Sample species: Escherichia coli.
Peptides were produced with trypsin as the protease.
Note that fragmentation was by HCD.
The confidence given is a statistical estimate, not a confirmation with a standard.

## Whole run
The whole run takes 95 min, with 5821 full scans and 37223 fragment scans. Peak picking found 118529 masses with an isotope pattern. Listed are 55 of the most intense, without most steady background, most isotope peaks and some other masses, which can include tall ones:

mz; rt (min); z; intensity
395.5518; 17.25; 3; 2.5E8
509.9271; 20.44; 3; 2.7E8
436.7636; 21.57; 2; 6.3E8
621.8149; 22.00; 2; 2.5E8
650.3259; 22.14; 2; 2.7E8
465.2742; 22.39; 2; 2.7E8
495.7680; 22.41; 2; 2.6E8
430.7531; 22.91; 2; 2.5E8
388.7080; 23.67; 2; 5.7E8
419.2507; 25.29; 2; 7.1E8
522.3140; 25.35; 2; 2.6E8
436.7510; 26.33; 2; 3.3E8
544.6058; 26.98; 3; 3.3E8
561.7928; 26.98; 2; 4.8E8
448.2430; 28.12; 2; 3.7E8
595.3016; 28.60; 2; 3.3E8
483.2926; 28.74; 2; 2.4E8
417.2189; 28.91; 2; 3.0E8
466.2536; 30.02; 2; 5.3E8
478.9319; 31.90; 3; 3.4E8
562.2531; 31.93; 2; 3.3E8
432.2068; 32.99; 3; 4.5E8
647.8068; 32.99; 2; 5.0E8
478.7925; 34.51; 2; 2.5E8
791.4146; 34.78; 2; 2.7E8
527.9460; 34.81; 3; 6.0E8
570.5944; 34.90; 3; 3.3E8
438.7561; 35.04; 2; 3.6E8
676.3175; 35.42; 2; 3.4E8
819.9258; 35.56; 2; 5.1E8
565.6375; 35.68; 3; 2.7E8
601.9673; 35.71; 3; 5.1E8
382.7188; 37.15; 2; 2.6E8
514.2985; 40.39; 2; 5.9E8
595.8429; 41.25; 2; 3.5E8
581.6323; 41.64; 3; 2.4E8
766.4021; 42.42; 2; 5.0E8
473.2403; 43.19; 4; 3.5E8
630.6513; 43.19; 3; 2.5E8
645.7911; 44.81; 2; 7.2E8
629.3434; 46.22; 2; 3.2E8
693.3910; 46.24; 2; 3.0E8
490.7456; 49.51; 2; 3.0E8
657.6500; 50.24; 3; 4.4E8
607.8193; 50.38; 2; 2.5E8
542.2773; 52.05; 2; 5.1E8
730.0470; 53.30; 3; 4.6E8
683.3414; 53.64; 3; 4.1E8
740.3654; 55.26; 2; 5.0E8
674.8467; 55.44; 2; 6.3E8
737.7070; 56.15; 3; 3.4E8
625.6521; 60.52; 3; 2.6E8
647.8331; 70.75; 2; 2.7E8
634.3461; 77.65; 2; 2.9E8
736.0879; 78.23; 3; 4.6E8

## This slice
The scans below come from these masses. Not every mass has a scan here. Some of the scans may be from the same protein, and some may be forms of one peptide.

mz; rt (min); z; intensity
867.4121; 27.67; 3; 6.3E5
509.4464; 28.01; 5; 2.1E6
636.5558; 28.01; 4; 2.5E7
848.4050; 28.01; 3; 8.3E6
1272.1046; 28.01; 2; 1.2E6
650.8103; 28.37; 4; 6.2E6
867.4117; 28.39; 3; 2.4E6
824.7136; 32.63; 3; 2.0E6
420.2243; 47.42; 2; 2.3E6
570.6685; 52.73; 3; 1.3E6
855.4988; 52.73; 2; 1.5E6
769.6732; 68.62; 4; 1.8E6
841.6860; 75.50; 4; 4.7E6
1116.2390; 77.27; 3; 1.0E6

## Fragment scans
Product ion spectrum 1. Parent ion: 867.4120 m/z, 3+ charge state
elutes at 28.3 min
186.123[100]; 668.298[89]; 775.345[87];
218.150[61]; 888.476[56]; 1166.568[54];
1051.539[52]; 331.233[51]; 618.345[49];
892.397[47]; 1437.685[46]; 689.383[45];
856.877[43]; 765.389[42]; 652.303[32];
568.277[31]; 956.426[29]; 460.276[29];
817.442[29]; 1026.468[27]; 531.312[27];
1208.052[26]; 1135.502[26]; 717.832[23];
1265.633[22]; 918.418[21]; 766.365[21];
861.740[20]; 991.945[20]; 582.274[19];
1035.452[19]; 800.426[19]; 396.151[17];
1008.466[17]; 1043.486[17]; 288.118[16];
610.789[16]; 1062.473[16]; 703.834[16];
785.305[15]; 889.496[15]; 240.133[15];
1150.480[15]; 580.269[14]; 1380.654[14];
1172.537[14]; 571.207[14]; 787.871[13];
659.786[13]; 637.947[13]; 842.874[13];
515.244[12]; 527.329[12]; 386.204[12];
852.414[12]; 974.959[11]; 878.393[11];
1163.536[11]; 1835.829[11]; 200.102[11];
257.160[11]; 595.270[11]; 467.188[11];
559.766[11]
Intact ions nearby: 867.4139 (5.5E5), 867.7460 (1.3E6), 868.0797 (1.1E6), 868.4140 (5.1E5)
Proposed peptides:
* [Carbamidomethyl]-KAEEHISSSHGDVDYAQASAELAK (fair)
* K[Carbamidomethyl]AEEHISSSHGDVDYAQASAELAK (speculative)
Too few site-determining ions to place the modification firmly.
From: ATP synthase epsilon chain (atpC, P0A6E6)
Ion assignments (top candidate):
186.123[100] "b1"; 668.298[89] "b12^2"; 775.345[87] "b14^2";
218.150[61] "y2"; 888.476[56] "y9"; 1166.568[54] "y11";
1051.539[52] "y10"; 331.233[51] "y3"; 618.345[49] "y6";
892.397[47] "b16^2"; 1437.685[46] "y14"; 689.383[45] "y7";
856.877[43] "b15^2"; 765.389[42] "b6"; 652.303[32] "b5";
568.277[31] "none"; 956.426[29] "b17^2"; 460.276[29] "y4";
817.442[29] "y8"; 1026.468[27] "none"; 531.312[27] "y5";
1208.052[26] "y23^2"; 1135.502[26] "b21^2"; 717.832[23] "b13^2";
1265.633[22] "y12"; 918.418[21] "y18^2"; 766.365[21] "none";
861.740[20] "precursor-NH3^3"; 991.945[20] "b18^2"; 582.274[19] "b10^2";
1035.452[19] "b19^2"; 800.426[19] "none"; 396.151[17] "EEH internal";
1008.466[17] "b9-H2O"; 1043.486[17] "y20^2"; 288.118[16] "SAE internal";
610.789[16] "b11^2"; 1062.473[16] "b20-NH3^2"; 703.834[16] "none";
785.305[15] "none"; 889.496[15] "none"; 240.133[15] "b2-NH3";
1150.480[15] "none"; 580.269[14] "none"; 1380.654[14] "y13";
1172.537[14] "y22^2"; 571.207[14] "none"; 787.871[13] "y15^2";
659.786[13] "b12-NH3^2"; 637.947[13] "none"; 842.874[13] "none";
515.244[12] "b4"; 527.329[12] "none"; 386.204[12] "b3";
852.414[12] "b7"; 974.959[11] "y19^2"; 878.393[11] "none";
1163.536[11] "b10"; 1835.829[11] "y18"; 200.102[11] "AQ internal";
257.160[11] "b2"; 595.270[11] "none"; 467.188[11] "AEEH internal";
559.766[11] "none"

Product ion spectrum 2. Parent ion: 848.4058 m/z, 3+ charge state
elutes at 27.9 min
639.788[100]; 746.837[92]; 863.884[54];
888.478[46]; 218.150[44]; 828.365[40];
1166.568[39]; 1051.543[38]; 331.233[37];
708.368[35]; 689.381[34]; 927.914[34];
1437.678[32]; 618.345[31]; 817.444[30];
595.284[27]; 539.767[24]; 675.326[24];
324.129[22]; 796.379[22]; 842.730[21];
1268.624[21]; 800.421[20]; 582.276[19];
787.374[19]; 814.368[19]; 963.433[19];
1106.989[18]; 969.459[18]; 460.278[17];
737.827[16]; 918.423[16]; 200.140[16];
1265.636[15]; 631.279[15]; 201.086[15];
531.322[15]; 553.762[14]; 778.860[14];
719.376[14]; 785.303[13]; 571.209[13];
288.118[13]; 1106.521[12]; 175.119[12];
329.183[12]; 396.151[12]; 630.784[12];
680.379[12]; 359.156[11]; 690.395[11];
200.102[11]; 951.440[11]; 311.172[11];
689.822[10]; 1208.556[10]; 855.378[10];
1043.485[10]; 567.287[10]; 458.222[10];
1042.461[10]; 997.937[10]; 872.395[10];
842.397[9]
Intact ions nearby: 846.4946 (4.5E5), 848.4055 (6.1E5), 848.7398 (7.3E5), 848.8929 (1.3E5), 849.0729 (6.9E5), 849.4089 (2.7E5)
Proposed peptides:
* KAEEHISSSHGDVDYAQASAELAK (firm)
From: ATP synthase epsilon chain (atpC, P0A6E6)
Ion assignments:
639.788[100] "b12^2"; 746.837[92] "b14^2"; 863.884[54] "b16^2";
888.478[46] "y9"; 218.150[44] "y2"; 828.365[40] "b15^2";
1166.568[39] "y11"; 1051.543[38] "y10"; 331.233[37] "y3";
708.368[35] "b6"; 689.381[34] "y7"; 927.914[34] "b17^2";
1437.678[32] "y14"; 618.345[31] "y6"; 817.444[30] "y8";
595.284[27] "b5"; 539.767[24] "none"; 675.326[24] "none";
324.129[22] "none"; 796.379[22] "none"; 842.730[21] "precursor-NH3^3";
1268.624[21] "none"; 800.421[20] "y8-NH3"; 582.276[19] "b11^2";
787.374[19] "none"; 814.368[19] "none"; 963.433[19] "b18^2";
1106.989[18] "b21^2"; 969.459[18] "b9"; 460.278[17] "y4";
737.827[16] "b14-H2O^2"; 918.423[16] "y18^2"; 200.140[16] "b2";
1265.636[15] "y12"; 631.279[15] "b12-NH3^2"; 201.086[15] "AE internal";
531.322[15] "none"; 553.762[14] "b10^2"; 778.860[14] "y15-H2O^2";
719.376[14] "none"; 785.303[13] "none"; 571.209[13] "none";
288.118[13] "SAE internal"; 1106.521[12] "b10"; 175.119[12] "none";
329.183[12] "b3"; 396.151[12] "EEH internal"; 630.784[12] "b12-H2O^2";
680.379[12] "none"; 359.156[11] "ASAE internal"; 690.395[11] "none";
200.102[11] "AQ internal"; 951.440[11] "b9-H2O"; 311.172[11] "b3-H2O";
689.822[10] "none"; 1208.556[10] "none"; 855.378[10] "b16-NH3^2";
1043.485[10] "y20^2"; 567.287[10] "a5"; 458.222[10] "b4";
1042.461[10] "b20^2"; 997.937[10] "b19-H2O^2"; 872.395[10] "none";
842.397[9] "precursor-H2O^3"

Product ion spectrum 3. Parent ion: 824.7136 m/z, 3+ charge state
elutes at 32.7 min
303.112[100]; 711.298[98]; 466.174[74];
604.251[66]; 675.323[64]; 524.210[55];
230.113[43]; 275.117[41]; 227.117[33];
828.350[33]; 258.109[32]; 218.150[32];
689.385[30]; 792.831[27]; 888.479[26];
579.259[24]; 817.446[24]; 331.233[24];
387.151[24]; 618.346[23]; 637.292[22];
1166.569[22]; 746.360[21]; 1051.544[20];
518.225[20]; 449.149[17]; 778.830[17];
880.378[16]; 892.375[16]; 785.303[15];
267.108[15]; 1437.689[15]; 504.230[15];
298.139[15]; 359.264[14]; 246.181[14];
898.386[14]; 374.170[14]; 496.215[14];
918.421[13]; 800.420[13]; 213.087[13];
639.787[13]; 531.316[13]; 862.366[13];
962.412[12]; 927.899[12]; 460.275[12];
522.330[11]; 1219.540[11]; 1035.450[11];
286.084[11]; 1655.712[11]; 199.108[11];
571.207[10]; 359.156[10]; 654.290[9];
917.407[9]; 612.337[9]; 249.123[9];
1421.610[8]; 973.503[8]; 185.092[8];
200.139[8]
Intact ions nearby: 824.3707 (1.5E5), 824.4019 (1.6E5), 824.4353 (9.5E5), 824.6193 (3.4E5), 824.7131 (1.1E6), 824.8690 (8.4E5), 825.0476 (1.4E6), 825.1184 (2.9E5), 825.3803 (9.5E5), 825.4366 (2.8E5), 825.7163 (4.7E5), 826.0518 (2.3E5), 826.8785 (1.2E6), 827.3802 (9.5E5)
Compared with scan 2, the neutral mass is about 71.08 Da lighter. The peaks in common include that scan's y6, y7, y8, y9, y10, y11, y14 and y18^2. Moved by the same mass: scan 2's b3 to 258.109 (b2 here), b4 to 387.151 (b3 here), b5 to 524.210 (b4 here), b6 to 637.292 (b5 here), b9 to 898.386 (b8 here).
Proposed peptides:
* [Carbamidomethyl]-AEEHISSSHGDVDYAQASAELAK (fair)
From: ATP synthase epsilon chain (atpC, P0A6E6), if the peptide is right
Ion assignments:
303.112[100] "none"; 711.298[98] "b13^2"; 466.174[74] "none";
604.251[66] "b11^2"; 675.323[64] "none"; 524.210[55] "b4";
230.113[43] "a2"; 275.117[41] "none"; 227.117[33] "none";
828.350[33] "b15^2"; 258.109[32] "b2"; 218.150[32] "y2";
689.385[30] "y7"; 792.831[27] "b14^2"; 888.479[26] "y9";
579.259[24] "none"; 817.446[24] "y8"; 331.233[24] "y3";
387.151[24] "b3"; 618.346[23] "y6"; 637.292[22] "b5";
1166.569[22] "y11"; 746.360[21] "none"; 1051.544[20] "y10";
518.225[20] "b9^2"; 449.149[17] "none"; 778.830[17] "none";
880.378[16] "b8-H2O"; 892.375[16] "b16^2"; 785.303[15] "none";
267.108[15] "EH internal"; 1437.689[15] "y14"; 504.230[15] "none";
298.139[15] "none"; 359.264[14] "none"; 246.181[14] "none";
898.386[14] "b8"; 374.170[14] "none"; 496.215[14] "a4";
918.421[13] "y18^2"; 800.420[13] "y8-NH3"; 213.087[13] "none";
639.787[13] "none"; 531.316[13] "y5"; 862.366[13] "none";
962.412[12] "b18-H2O^2"; 927.899[12] "b17^2"; 460.275[12] "y4";
522.330[11] "none"; 1219.540[11] "none"; 1035.450[11] "b9";
286.084[11] "none"; 1655.712[11] "b15"; 199.108[11] "none";
571.207[10] "none"; 359.156[10] "a3"; 654.290[9] "none";
917.407[9] "none"; 612.337[9] "none"; 249.123[9] "none";
1421.610[8] "b13"; 973.503[8] "none"; 185.092[8] "none";
200.139[8] "y2-H2O"

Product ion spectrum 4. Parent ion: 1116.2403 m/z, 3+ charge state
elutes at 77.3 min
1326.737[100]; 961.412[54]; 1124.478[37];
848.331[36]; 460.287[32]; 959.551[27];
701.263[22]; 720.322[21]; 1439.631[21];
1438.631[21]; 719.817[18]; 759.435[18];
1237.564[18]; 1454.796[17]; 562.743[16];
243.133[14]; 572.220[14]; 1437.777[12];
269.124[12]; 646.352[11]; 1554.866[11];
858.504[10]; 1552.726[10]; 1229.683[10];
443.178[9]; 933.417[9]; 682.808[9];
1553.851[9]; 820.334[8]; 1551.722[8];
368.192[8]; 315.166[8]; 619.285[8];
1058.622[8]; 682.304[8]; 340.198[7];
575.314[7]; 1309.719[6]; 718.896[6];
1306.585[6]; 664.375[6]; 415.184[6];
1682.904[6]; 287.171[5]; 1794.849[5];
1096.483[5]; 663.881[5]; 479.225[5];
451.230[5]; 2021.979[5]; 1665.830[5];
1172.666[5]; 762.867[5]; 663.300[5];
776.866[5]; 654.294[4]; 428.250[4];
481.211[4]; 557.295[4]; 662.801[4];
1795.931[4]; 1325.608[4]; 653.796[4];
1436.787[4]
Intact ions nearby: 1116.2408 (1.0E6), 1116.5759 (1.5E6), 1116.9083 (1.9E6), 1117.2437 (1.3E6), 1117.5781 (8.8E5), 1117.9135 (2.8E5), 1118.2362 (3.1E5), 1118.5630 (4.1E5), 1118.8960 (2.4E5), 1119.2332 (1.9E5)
Proposed peptides:
* [Gln->pyro-Glu]-QHGHEEFIYLSGGILEVQPGNVTVLADTAIR (firm)
From: ATP synthase epsilon chain (atpC, P0A6E6)
Ion assignments:
1326.737[100] "y13"; 961.412[54] "b8"; 1124.478[37] "b9";
848.331[36] "b7"; 460.287[32] "y4"; 959.551[27] "y9";
701.263[22] "b6"; 720.322[21] "b13^2 13C"; 1439.631[21] "b13 13C";
1438.631[21] "b13"; 719.817[18] "b13^2"; 759.435[18] "y7";
1237.564[18] "b10"; 1454.796[17] "y14"; 562.743[16] "b9^2";
243.133[14] "LE internal"; 572.220[14] "b5"; 1437.777[12] "y14-NH3";
269.124[12] "PGN internal"; 646.352[11] "y6"; 1554.866[11] "y15 13C";
858.504[10] "y8"; 1552.726[10] "b14 13C"; 1229.683[10] "y12";
443.178[9] "b4"; 933.417[9] "a8"; 682.808[9] "b12-H2O^2 13C";
1553.851[9] "y15"; 820.334[8] "a7"; 1551.722[8] "b14";
368.192[8] "PGNV internal"; 315.166[8] "y6-NH3^2"; 619.285[8] "b10^2";
1058.622[8] "y10"; 682.304[8] "b12-H2O^2"; 340.198[7] "none";
575.314[7] "y5"; 1309.719[6] "y13-NH3"; 718.896[6] "y14-H2O^2";
1306.585[6] "b11-H2O"; 664.375[6] "none"; 415.184[6] "a4";
1682.904[6] "y16"; 287.171[5] "none"; 1794.849[5] "none";
1096.483[5] "a9"; 663.881[5] "none"; 479.225[5] "none";
451.230[5] "none"; 2021.979[5] "none"; 1665.830[5] "none";
1172.666[5] "y11"; 762.867[5] "none"; 663.300[5] "b11^2 13C";
776.866[5] "none"; 654.294[4] "b11-NH3^2"; 428.250[4] "none";
481.211[4] "b8^2"; 557.295[4] "none"; 662.801[4] "b11^2";
1795.931[4] "none"; 1325.608[4] "none"; 653.796[4] "b11-H2O^2";
1436.787[4] "y14-H2O"

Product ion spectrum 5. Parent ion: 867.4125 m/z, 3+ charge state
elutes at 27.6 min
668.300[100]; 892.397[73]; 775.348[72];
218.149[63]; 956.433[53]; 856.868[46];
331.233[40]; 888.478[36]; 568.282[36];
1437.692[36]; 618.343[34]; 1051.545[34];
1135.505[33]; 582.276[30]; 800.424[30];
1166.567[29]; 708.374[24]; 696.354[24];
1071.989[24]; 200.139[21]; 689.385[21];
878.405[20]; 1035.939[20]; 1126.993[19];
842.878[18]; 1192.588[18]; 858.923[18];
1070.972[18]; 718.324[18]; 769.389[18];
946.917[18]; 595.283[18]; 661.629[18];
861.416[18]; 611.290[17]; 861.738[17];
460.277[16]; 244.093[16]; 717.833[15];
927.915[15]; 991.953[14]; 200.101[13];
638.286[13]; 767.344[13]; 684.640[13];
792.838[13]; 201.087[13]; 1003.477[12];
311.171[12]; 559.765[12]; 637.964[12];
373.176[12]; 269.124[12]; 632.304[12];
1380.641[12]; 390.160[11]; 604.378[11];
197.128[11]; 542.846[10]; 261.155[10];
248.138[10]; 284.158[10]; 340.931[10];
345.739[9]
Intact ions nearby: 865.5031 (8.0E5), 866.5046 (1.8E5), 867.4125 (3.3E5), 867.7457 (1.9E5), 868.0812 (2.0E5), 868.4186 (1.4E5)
Against scan 2, the neutral mass is about 57.02 Da heavier. The peaks in common include scan 2's y3, y4, y6, y7, y9, y10, y11 and y14. Shifted by that mass, divided by the ion's charge: that scan's b10^2 to 582.276, b12^2 to 668.300, b14^2 to 775.348, b15^2 to 856.868, b16^2 to 892.397.
Proposed peptides:
* KAEEHISSSH[Carbamidomethyl]GDVDYAQASAELAK (fair)
From: ATP synthase epsilon chain (atpC, P0A6E6), if the peptide is right
Ion assignments:
668.300[100] "b12^2"; 892.397[73] "b16^2"; 775.348[72] "b14^2";
218.149[63] "y2"; 956.433[53] "b17^2"; 856.868[46] "b15^2";
331.233[40] "y3"; 888.478[36] "y9"; 568.282[36] "none";
1437.692[36] "y14"; 618.343[34] "y6"; 1051.545[34] "y10";
1135.505[33] "b21^2"; 582.276[30] "b10^2"; 800.424[30] "y8-NH3";
1166.567[29] "y11"; 708.374[24] "b6"; 696.354[24] "none";
1071.989[24] "y20^2"; 200.139[21] "b2"; 689.385[21] "y7";
878.405[20] "none"; 1035.939[20] "none"; 1126.993[19] "b21-NH3^2";
842.878[18] "none"; 1192.588[18] "none"; 858.923[18] "none";
1070.972[18] "b20^2"; 718.324[18] "none"; 769.389[18] "none";
946.917[18] "y18^2"; 595.283[18] "b5"; 661.629[18] "none";
861.416[18] "precursor-H2O^3"; 611.290[17] "none"; 861.738[17] "precursor-NH3^3";
460.277[16] "y4"; 244.093[16] "none"; 717.833[15] "b13^2";
927.915[15] "none"; 991.953[14] "b18^2"; 200.101[13] "AQ internal";
638.286[13] "none"; 767.344[13] "none"; 684.640[13] "none";
792.838[13] "none"; 201.087[13] "AE internal"; 1003.477[12] "y19^2";
311.171[12] "b3-H2O"; 559.765[12] "none"; 637.964[12] "none";
373.176[12] "none"; 269.124[12] "none"; 632.304[12] "none";
1380.641[12] "y13"; 390.160[11] "none"; 604.378[11] "none";
197.128[11] "none"; 542.846[10] "none"; 261.155[10] "none";
248.138[10] "none"; 284.158[10] "none"; 340.931[10] "none";
345.739[9] "none"

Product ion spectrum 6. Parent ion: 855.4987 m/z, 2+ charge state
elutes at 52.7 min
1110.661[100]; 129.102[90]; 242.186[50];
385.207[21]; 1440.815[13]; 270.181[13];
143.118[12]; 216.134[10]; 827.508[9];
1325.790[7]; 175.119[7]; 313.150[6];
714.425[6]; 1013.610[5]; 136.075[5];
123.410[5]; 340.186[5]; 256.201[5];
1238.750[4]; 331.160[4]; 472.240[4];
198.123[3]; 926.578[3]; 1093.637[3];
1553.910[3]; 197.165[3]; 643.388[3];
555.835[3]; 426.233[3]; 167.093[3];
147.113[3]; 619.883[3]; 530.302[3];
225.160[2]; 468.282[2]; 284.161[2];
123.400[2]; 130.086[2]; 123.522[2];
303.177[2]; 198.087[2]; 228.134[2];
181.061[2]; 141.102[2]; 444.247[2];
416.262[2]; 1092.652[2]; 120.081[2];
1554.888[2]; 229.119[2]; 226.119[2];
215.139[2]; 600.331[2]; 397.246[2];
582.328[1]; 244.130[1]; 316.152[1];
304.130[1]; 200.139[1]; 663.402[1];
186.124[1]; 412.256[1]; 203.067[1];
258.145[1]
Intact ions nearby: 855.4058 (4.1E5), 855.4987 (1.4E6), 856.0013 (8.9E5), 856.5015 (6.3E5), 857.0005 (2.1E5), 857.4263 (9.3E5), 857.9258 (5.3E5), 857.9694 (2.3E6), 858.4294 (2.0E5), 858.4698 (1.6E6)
Proposed peptides:
* [Carbamidomethyl]-VLDSKPSVLALNIQR (good)
From: Periplasmic serine endoprotease DegP (degP, P0C0V1)
Ion assignments:
1110.661[100] "y10"; 129.102[90] "a1"; 242.186[50] "a2";
385.207[21] "b3"; 1440.815[13] "y13"; 270.181[13] "b2";
143.118[12] "none"; 216.134[10] "SK internal"; 827.508[9] "y7";
1325.790[7] "y12"; 175.119[7] "y1"; 313.150[6] "DSK-H2O internal";
714.425[6] "y6"; 1013.610[5] "y9"; 136.075[5] "none";
123.410[5] "none"; 340.186[5] "none"; 256.201[5] "none";
1238.750[4] "y11"; 331.160[4] "DSK internal"; 472.240[4] "b4";
198.123[3] "SK-H2O internal"; 926.578[3] "y8"; 1093.637[3] "y10-NH3";
1553.910[3] "y14"; 197.165[3] "none"; 643.388[3] "y5";
555.835[3] "y10^2"; 426.233[3] "none"; 167.093[3] "none";
147.113[3] "none"; 619.883[3] "y11^2"; 530.302[3] "y4";
225.160[2] "none"; 468.282[2] "PSVLA internal"; 284.161[2] "PSV internal";
123.400[2] "none"; 130.086[2] "none"; 123.522[2] "none";
303.177[2] "y2"; 198.087[2] "none"; 228.134[2] "LN internal";
181.061[2] "none"; 141.102[2] "none"; 444.247[2] "a4";
416.262[2] "y3"; 1092.652[2] "y10-H2O"; 120.081[2] "none";
1554.888[2] "none"; 229.119[2] "LD internal"; 226.119[2] "none";
215.139[2] "none"; 600.331[2] "b5"; 397.246[2] "PSVL internal";
582.328[1] "b5-H2O"; 244.130[1] "none"; 316.152[1] "LDS internal";
304.130[1] "none"; 200.139[1] "LN-CO internal"; 663.402[1] "y12^2";
186.124[1] "none"; 412.256[1] "KPSV internal"; 203.067[1] "DS internal";
258.145[1] "none"

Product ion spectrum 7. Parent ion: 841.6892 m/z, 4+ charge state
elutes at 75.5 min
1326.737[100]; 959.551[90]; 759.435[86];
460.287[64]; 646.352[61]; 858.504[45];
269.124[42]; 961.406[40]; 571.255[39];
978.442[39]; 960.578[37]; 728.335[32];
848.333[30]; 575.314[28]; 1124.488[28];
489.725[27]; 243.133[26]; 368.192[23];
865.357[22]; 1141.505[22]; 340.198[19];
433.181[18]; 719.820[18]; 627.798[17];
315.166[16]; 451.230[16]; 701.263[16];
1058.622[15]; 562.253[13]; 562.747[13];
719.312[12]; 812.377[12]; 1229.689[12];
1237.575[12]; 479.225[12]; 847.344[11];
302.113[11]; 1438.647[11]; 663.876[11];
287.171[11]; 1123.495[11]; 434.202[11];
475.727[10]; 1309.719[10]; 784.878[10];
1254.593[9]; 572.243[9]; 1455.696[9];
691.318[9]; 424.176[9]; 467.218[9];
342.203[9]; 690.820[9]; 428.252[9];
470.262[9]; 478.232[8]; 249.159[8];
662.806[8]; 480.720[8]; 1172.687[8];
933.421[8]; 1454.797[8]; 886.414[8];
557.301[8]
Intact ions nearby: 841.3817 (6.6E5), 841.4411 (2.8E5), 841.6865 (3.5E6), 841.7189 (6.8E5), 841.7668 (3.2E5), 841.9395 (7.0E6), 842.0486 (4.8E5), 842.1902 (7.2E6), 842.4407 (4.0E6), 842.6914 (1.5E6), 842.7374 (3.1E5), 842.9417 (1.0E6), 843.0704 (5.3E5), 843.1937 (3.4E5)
Relative to scan 4, this peptide measures about 17.03 Da heavier. Recurring here: that scan's y6, y7, y8, y9, y10, y12, y13 and y14. Shifted by that mass, divided by the ion's charge: scan 4's b7 to 865.357, b8 to 978.442, b8^2 to 489.725, b9 to 1141.505, b9^2 to 571.255.
Proposed peptides:
* QHGHEEFIYLSGGILEVQPGNVTVLADTAIR (firm)
From: ATP synthase epsilon chain (atpC, P0A6E6)
Ion assignments:
1326.737[100] "y13"; 959.551[90] "y9"; 759.435[86] "y7";
460.287[64] "y4"; 646.352[61] "y6"; 858.504[45] "y8";
269.124[42] "PGN internal"; 961.406[40] "none"; 571.255[39] "b9^2";
978.442[39] "b8"; 960.578[37] "none"; 728.335[32] "b13^2";
848.333[30] "b7-NH3"; 575.314[28] "y5"; 1124.488[28] "b9-NH3";
489.725[27] "b8^2"; 243.133[26] "LE internal"; 368.192[23] "PGNV internal";
865.357[22] "b7"; 1141.505[22] "b9"; 340.198[19] "none";
433.181[18] "b7^2"; 719.820[18] "b13-NH3^2"; 627.798[17] "b10^2";
315.166[16] "y6-NH3^2"; 451.230[16] "none"; 701.263[16] "b6-NH3";
1058.622[15] "y10"; 562.253[13] "b9-H2O^2"; 562.747[13] "b9-NH3^2";
719.312[12] "none"; 812.377[12] "none"; 1229.689[12] "y12";
1237.575[12] "none"; 479.225[12] "none"; 847.344[11] "b7-H2O";
302.113[11] "none"; 1438.647[11] "b13-NH3"; 663.876[11] "y13^2";
287.171[11] "none"; 1123.495[11] "b9-H2O"; 434.202[11] "none";
475.727[10] "none"; 1309.719[10] "y13-NH3"; 784.878[10] "b14^2";
1254.593[9] "b10"; 572.243[9] "none"; 1455.696[9] "none";
691.318[9] "b12-NH3^2"; 424.176[9] "b7-H2O^2"; 467.218[9] "none";
342.203[9] "LEV internal"; 690.820[9] "b12-H2O^2"; 428.252[9] "none";
470.262[9] "LEVQ internal"; 478.232[8] "none"; 249.159[8] "none";
662.806[8] "b11-NH3^2"; 480.720[8] "b8-H2O^2"; 1172.687[8] "none";
933.421[8] "none"; 1454.797[8] "y14"; 886.414[8] "none";
557.301[8] "y5-H2O"

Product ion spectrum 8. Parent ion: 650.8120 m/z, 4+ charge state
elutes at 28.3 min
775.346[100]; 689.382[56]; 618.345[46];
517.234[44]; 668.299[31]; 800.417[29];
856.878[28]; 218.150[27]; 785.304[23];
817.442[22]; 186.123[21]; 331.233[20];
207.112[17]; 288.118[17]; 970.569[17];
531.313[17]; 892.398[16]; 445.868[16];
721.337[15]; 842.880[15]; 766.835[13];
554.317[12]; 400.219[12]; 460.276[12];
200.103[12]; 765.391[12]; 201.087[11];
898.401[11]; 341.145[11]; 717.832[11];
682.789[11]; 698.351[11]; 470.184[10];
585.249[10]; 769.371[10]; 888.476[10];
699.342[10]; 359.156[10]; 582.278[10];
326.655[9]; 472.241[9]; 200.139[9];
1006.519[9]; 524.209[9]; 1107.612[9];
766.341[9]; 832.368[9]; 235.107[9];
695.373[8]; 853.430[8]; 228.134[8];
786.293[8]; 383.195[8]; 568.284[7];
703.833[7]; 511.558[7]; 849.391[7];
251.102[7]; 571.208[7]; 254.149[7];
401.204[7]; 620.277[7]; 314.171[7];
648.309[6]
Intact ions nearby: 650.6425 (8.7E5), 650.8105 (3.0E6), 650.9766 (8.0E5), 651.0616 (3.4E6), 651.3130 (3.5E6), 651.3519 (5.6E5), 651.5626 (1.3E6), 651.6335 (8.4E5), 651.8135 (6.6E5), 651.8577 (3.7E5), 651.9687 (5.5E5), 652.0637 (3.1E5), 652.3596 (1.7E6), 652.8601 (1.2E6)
Proposed peptides:
* [Carbamidomethyl]-KAEEHISSSHGDVDYAQASAELAK (tentative)
* K[Carbamidomethyl]AEEHISSSHGDVDYAQASAELAK (speculative)
* KAEEH[Carbamidomethyl]ISSSHGDVDYAQASAELAK (speculative)
Too few site-determining ions to place the modification firmly.
From: ATP synthase epsilon chain (atpC, P0A6E6), if the peptide is right
Ion assignments (top candidate):
775.346[100] "b14^2"; 689.382[56] "y7"; 618.345[46] "y6";
517.234[44] "b14^3"; 668.299[31] "b12^2"; 800.417[29] "y8-NH3";
856.878[28] "b15^2"; 218.150[27] "y2"; 785.304[23] "none";
817.442[22] "y8"; 186.123[21] "b1"; 331.233[20] "y3";
207.112[17] "YA-CO internal"; 288.118[17] "SAE internal"; 970.569[17] "none";
531.313[17] "y5"; 892.398[16] "b16^2"; 445.868[16] "b12^3";
721.337[15] "none"; 842.880[15] "none"; 766.835[13] "b14-NH3^2";
554.317[12] "none"; 400.219[12] "y8-H2O^2"; 460.276[12] "y4";
200.103[12] "AQ internal"; 765.391[12] "b6"; 201.087[11] "AE internal";
898.401[11] "none"; 341.145[11] "none"; 717.832[11] "b13^2";
682.789[11] "none"; 698.351[11] "none"; 470.184[10] "none";
585.249[10] "none"; 769.371[10] "none"; 888.476[10] "y9";
699.342[10] "none"; 359.156[10] "ASAE internal"; 582.278[10] "b10^2";
326.655[9] "b5^2"; 472.241[9] "none"; 200.139[9] "y2-H2O";
1006.519[9] "none"; 524.209[9] "none"; 1107.612[9] "none";
766.341[9] "b14-H2O^2"; 832.368[9] "none"; 235.107[9] "YA internal";
695.373[8] "none"; 853.430[8] "none"; 228.134[8] "none";
786.293[8] "none"; 383.195[8] "b6^2"; 568.284[7] "none";
703.833[7] "none"; 511.558[7] "none"; 849.391[7] "none";
251.102[7] "none"; 571.208[7] "none"; 254.149[7] "none";
401.204[7] "SAEL internal"; 620.277[7] "none"; 314.171[7] "AEL internal";
648.309[6] "none"

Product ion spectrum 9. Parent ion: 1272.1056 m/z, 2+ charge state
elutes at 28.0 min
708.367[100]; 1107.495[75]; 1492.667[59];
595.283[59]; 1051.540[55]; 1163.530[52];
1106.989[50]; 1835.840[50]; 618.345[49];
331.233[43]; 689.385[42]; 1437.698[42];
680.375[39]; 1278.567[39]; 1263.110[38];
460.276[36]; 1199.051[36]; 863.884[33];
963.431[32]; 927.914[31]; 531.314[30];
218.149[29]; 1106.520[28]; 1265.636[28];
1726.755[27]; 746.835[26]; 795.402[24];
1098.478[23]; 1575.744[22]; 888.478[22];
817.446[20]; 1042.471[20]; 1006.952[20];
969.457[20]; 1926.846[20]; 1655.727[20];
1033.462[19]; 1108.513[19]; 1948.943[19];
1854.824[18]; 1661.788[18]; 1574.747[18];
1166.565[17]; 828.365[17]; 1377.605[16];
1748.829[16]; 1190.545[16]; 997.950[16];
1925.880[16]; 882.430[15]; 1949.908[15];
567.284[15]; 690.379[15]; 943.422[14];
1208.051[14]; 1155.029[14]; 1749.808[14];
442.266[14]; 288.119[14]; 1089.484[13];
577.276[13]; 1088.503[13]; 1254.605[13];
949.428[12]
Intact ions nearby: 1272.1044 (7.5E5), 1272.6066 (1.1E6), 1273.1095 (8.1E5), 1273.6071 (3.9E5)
Same neutral mass as scan 2, at another charge and at about the same time. Recurring here: scan 2's y6, y7, y8, y9, y10, y11, y12 and y14.
Proposed peptides:
* KAEEHISSSHGDVDYAQASAELAK (firm)
From: ATP synthase epsilon chain (atpC, P0A6E6)
Ion assignments:
708.367[100] "b6"; 1107.495[75] "b21^2 13C"; 1492.667[59] "b14";
595.283[59] "b5"; 1051.540[55] "y10"; 1163.530[52] "b11";
1106.989[50] "b21^2"; 1835.840[50] "y18"; 618.345[49] "y6";
331.233[43] "y3"; 689.385[42] "y7"; 1437.698[42] "y14";
680.375[39] "a6"; 1278.567[39] "b12"; 1263.110[38] "precursor-H2O^2";
460.276[36] "y4"; 1199.051[36] "b23^2"; 863.884[33] "b16^2";
963.431[32] "b18^2"; 927.914[31] "b17^2"; 531.314[30] "y5";
218.149[29] "y2"; 1106.520[28] "b10"; 1265.636[28] "y12";
1726.755[27] "b16"; 746.835[26] "b14^2"; 795.402[24] "b7";
1098.478[23] "b21-NH3^2"; 1575.744[22] "y15 13C"; 888.478[22] "y9";
817.446[20] "y8"; 1042.471[20] "b20^2"; 1006.952[20] "b19^2";
969.457[20] "b9"; 1926.846[20] "none"; 1655.727[20] "b15";
1033.462[19] "b20-H2O^2"; 1108.513[19] "none"; 1948.943[19] "y19";
1854.824[18] "b17"; 1661.788[18] "y16"; 1574.747[18] "y15";
1166.565[17] "y11"; 828.365[17] "b15^2"; 1377.605[16] "none";
1748.829[16] "none"; 1190.545[16] "b23-NH3^2"; 997.950[16] "b19-H2O^2";
1925.880[16] "b18"; 882.430[15] "b8"; 1949.908[15] "none";
567.284[15] "a5"; 690.379[15] "none"; 943.422[14] "none";
1208.051[14] "y23^2"; 1155.029[14] "b22-NH3^2"; 1749.808[14] "none";
442.266[14] "y4-H2O"; 288.119[14] "SAE internal"; 1089.484[13] "b10-NH3";
577.276[13] "b5-H2O"; 1088.503[13] "b10-H2O"; 1254.605[13] "none";
949.428[12] "none"

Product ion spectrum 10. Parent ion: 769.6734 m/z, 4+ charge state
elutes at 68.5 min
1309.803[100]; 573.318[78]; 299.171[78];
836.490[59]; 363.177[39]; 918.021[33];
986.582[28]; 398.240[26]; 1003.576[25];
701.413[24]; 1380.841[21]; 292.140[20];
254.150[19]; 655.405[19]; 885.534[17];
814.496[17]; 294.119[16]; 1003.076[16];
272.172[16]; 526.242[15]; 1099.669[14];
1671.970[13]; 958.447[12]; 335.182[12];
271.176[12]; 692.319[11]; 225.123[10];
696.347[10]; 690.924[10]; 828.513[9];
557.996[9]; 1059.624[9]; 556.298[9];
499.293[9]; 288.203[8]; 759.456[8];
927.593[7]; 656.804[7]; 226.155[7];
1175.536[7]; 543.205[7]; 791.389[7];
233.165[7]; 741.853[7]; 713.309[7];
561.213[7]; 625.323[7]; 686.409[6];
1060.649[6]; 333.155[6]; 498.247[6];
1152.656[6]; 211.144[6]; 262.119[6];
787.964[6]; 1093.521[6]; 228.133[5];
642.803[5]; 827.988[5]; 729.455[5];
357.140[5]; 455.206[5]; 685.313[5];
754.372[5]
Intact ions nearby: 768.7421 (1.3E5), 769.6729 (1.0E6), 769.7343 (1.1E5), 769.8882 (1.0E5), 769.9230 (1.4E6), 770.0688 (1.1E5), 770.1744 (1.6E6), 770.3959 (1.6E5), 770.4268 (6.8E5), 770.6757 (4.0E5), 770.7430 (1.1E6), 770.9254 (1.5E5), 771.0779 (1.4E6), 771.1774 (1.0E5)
Proposed peptides:
* [Carbamidomethyl]-IQVTGSEGELGIYPGHAPLLTAIKPGMIR (fair)
From: ATP synthase epsilon chain (atpC, P0A6E6), if the peptide is right
Ion assignments:
1309.803[100] "y12"; 573.318[78] "y5"; 299.171[78] "b2";
836.490[59] "y16^2"; 363.177[39] "PGHA internal"; 918.021[33] "y17^2";
986.582[28] "y9"; 398.240[26] "b3"; 1003.576[25] "y19^2 13C";
701.413[24] "y6"; 1380.841[21] "y13"; 292.140[20] "PGH internal";
254.150[19] "none"; 655.405[19] "y12^2"; 885.534[17] "y8";
814.496[17] "y7"; 294.119[16] "none"; 1003.076[16] "y19^2";
272.172[16] "y7^3"; 526.242[15] "none"; 1099.669[14] "y10";
1671.970[13] "y16"; 958.447[12] "b9"; 335.182[12] "none";
271.176[12] "a2"; 692.319[11] "none"; 225.123[10] "none";
696.347[10] "none"; 690.924[10] "y13^2"; 828.513[9] "none";
557.996[9] "y16^3"; 1059.624[9] "y20^2"; 556.298[9] "none";
499.293[9] "b4"; 288.203[8] "y2"; 759.456[8] "y14^2";
927.593[7] "none"; 656.804[7] "none"; 226.155[7] "KP internal";
1175.536[7] "none"; 543.205[7] "none"; 791.389[7] "none";
233.165[7] "none"; 741.853[7] "none"; 713.309[7] "none";
561.213[7] "none"; 625.323[7] "none"; 686.409[6] "none";
1060.649[6] "none"; 333.155[6] "none"; 498.247[6] "none";
1152.656[6] "y22^2"; 211.144[6] "PL internal"; 262.119[6] "none";
787.964[6] "y15^2"; 1093.521[6] "none"; 228.133[5] "QV internal";
642.803[5] "none"; 827.988[5] "none"; 729.455[5] "none";
357.140[5] "none"; 455.206[5] "YPGH internal"; 685.313[5] "none";
754.372[5] "b7-H2O"

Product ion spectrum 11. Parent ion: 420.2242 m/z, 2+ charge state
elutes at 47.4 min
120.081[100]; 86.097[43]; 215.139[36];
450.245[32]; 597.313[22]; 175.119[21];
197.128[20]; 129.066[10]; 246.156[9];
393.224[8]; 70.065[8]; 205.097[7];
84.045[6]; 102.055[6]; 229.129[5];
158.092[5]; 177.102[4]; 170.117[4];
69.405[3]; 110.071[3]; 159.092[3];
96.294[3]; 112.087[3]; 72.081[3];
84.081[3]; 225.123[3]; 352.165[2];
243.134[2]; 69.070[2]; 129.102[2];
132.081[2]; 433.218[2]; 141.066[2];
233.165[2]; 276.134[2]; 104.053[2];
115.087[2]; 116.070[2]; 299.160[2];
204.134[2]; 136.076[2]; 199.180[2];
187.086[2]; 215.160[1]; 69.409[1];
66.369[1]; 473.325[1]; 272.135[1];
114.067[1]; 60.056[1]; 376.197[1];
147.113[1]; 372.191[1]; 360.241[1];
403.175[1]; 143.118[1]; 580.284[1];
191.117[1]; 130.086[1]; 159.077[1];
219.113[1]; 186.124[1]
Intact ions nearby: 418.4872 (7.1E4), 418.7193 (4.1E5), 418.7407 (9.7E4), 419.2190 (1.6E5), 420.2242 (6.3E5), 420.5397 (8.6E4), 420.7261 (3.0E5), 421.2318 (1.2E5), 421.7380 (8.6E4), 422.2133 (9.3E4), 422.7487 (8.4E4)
Proposed peptides:
* EIFGFAR (firm)
From: Ribosomal RNA large subunit methyltransferase M (rlmM, P0ADR7)
Ion assignments:
120.081[100] "F immonium"; 86.097[43] "L/I immonium"; 215.139[36] "a2";
450.245[32] "y4"; 597.313[22] "y5"; 175.119[21] "y1";
197.128[20] "none"; 129.066[10] "none"; 246.156[9] "y2";
393.224[8] "y3"; 70.065[8] "none"; 205.097[7] "FG internal";
84.045[6] "E-H2O immonium"; 102.055[6] "a1"; 229.129[5] "y2-NH3";
158.092[5] "y1-NH3"; 177.102[4] "FG-CO internal"; 170.117[4] "none";
69.405[3] "none"; 110.071[3] "none"; 159.092[3] "none";
96.294[3] "none"; 112.087[3] "R-NH3 immonium"; 72.081[3] "none";
84.081[3] "none"; 225.123[3] "b2-H2O"; 352.165[2] "FGF internal";
243.134[2] "b2"; 69.070[2] "none"; 129.102[2] "none";
132.081[2] "none"; 433.218[2] "y4-NH3"; 141.066[2] "none";
233.165[2] "none"; 276.134[2] "GFA internal"; 104.053[2] "none";
115.087[2] "none"; 116.070[2] "none"; 299.160[2] "y5^2";
204.134[2] "none"; 136.076[2] "none"; 199.180[2] "none";
187.086[2] "none"; 215.160[1] "none"; 69.409[1] "none";
66.369[1] "none"; 473.325[1] "none"; 272.135[1] "none";
114.067[1] "none"; 60.056[1] "none"; 376.197[1] "y3-NH3";
147.113[1] "none"; 372.191[1] "b3-H2O"; 360.241[1] "none";
403.175[1] "none"; 143.118[1] "none"; 580.284[1] "y5-NH3";
191.117[1] "FA-CO internal"; 130.086[1] "none"; 159.077[1] "none";
219.113[1] "FA internal"; 186.124[1] "none"

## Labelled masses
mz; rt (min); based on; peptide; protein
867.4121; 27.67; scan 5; KAEEHISSSH[Carbamidomethyl]GDVDYAQASAELAK (uncertain); atpC, if the peptide is right
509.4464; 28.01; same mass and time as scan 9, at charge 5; KAEEHISSSHGDVDYAQASAELAK; atpC
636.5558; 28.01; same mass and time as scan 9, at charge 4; KAEEHISSSHGDVDYAQASAELAK; atpC
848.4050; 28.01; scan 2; KAEEHISSSHGDVDYAQASAELAK; atpC
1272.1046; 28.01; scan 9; KAEEHISSSHGDVDYAQASAELAK; atpC
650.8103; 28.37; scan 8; [Carbamidomethyl]-KAEEHISSSHGDVDYAQASAELAK (only a guess); atpC, if the peptide is right
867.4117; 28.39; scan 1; [Carbamidomethyl]-KAEEHISSSHGDVDYAQASAELAK (site uncertain); atpC
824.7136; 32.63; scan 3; [Carbamidomethyl]-AEEHISSSHGDVDYAQASAELAK (uncertain); atpC, if the peptide is right
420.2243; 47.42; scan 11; EIFGFAR; rlmM
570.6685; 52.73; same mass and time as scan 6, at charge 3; [Carbamidomethyl]-VLDSKPSVLALNIQR; degP
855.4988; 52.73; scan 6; [Carbamidomethyl]-VLDSKPSVLALNIQR; degP
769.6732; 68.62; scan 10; [Carbamidomethyl]-IQVTGSEGELGIYPGHAPLLTAIKPGMIR (uncertain); atpC, if the peptide is right
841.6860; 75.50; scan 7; QHGHEEFIYLSGGILEVQPGNVTVLADTAIR; atpC
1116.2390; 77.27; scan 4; [Gln->pyro-Glu]-QHGHEEFIYLSGGILEVQPGNVTVLADTAIR; atpC

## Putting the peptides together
- Scans 1, 2, 4, 7 and 9: 2 peptides of ATP synthase epsilon chain (atpC, P0A6E6). These scans cover residues 56-86 and 101-124 of its 139 residues. Scans 3, 5, 8 and 10 may belong here too.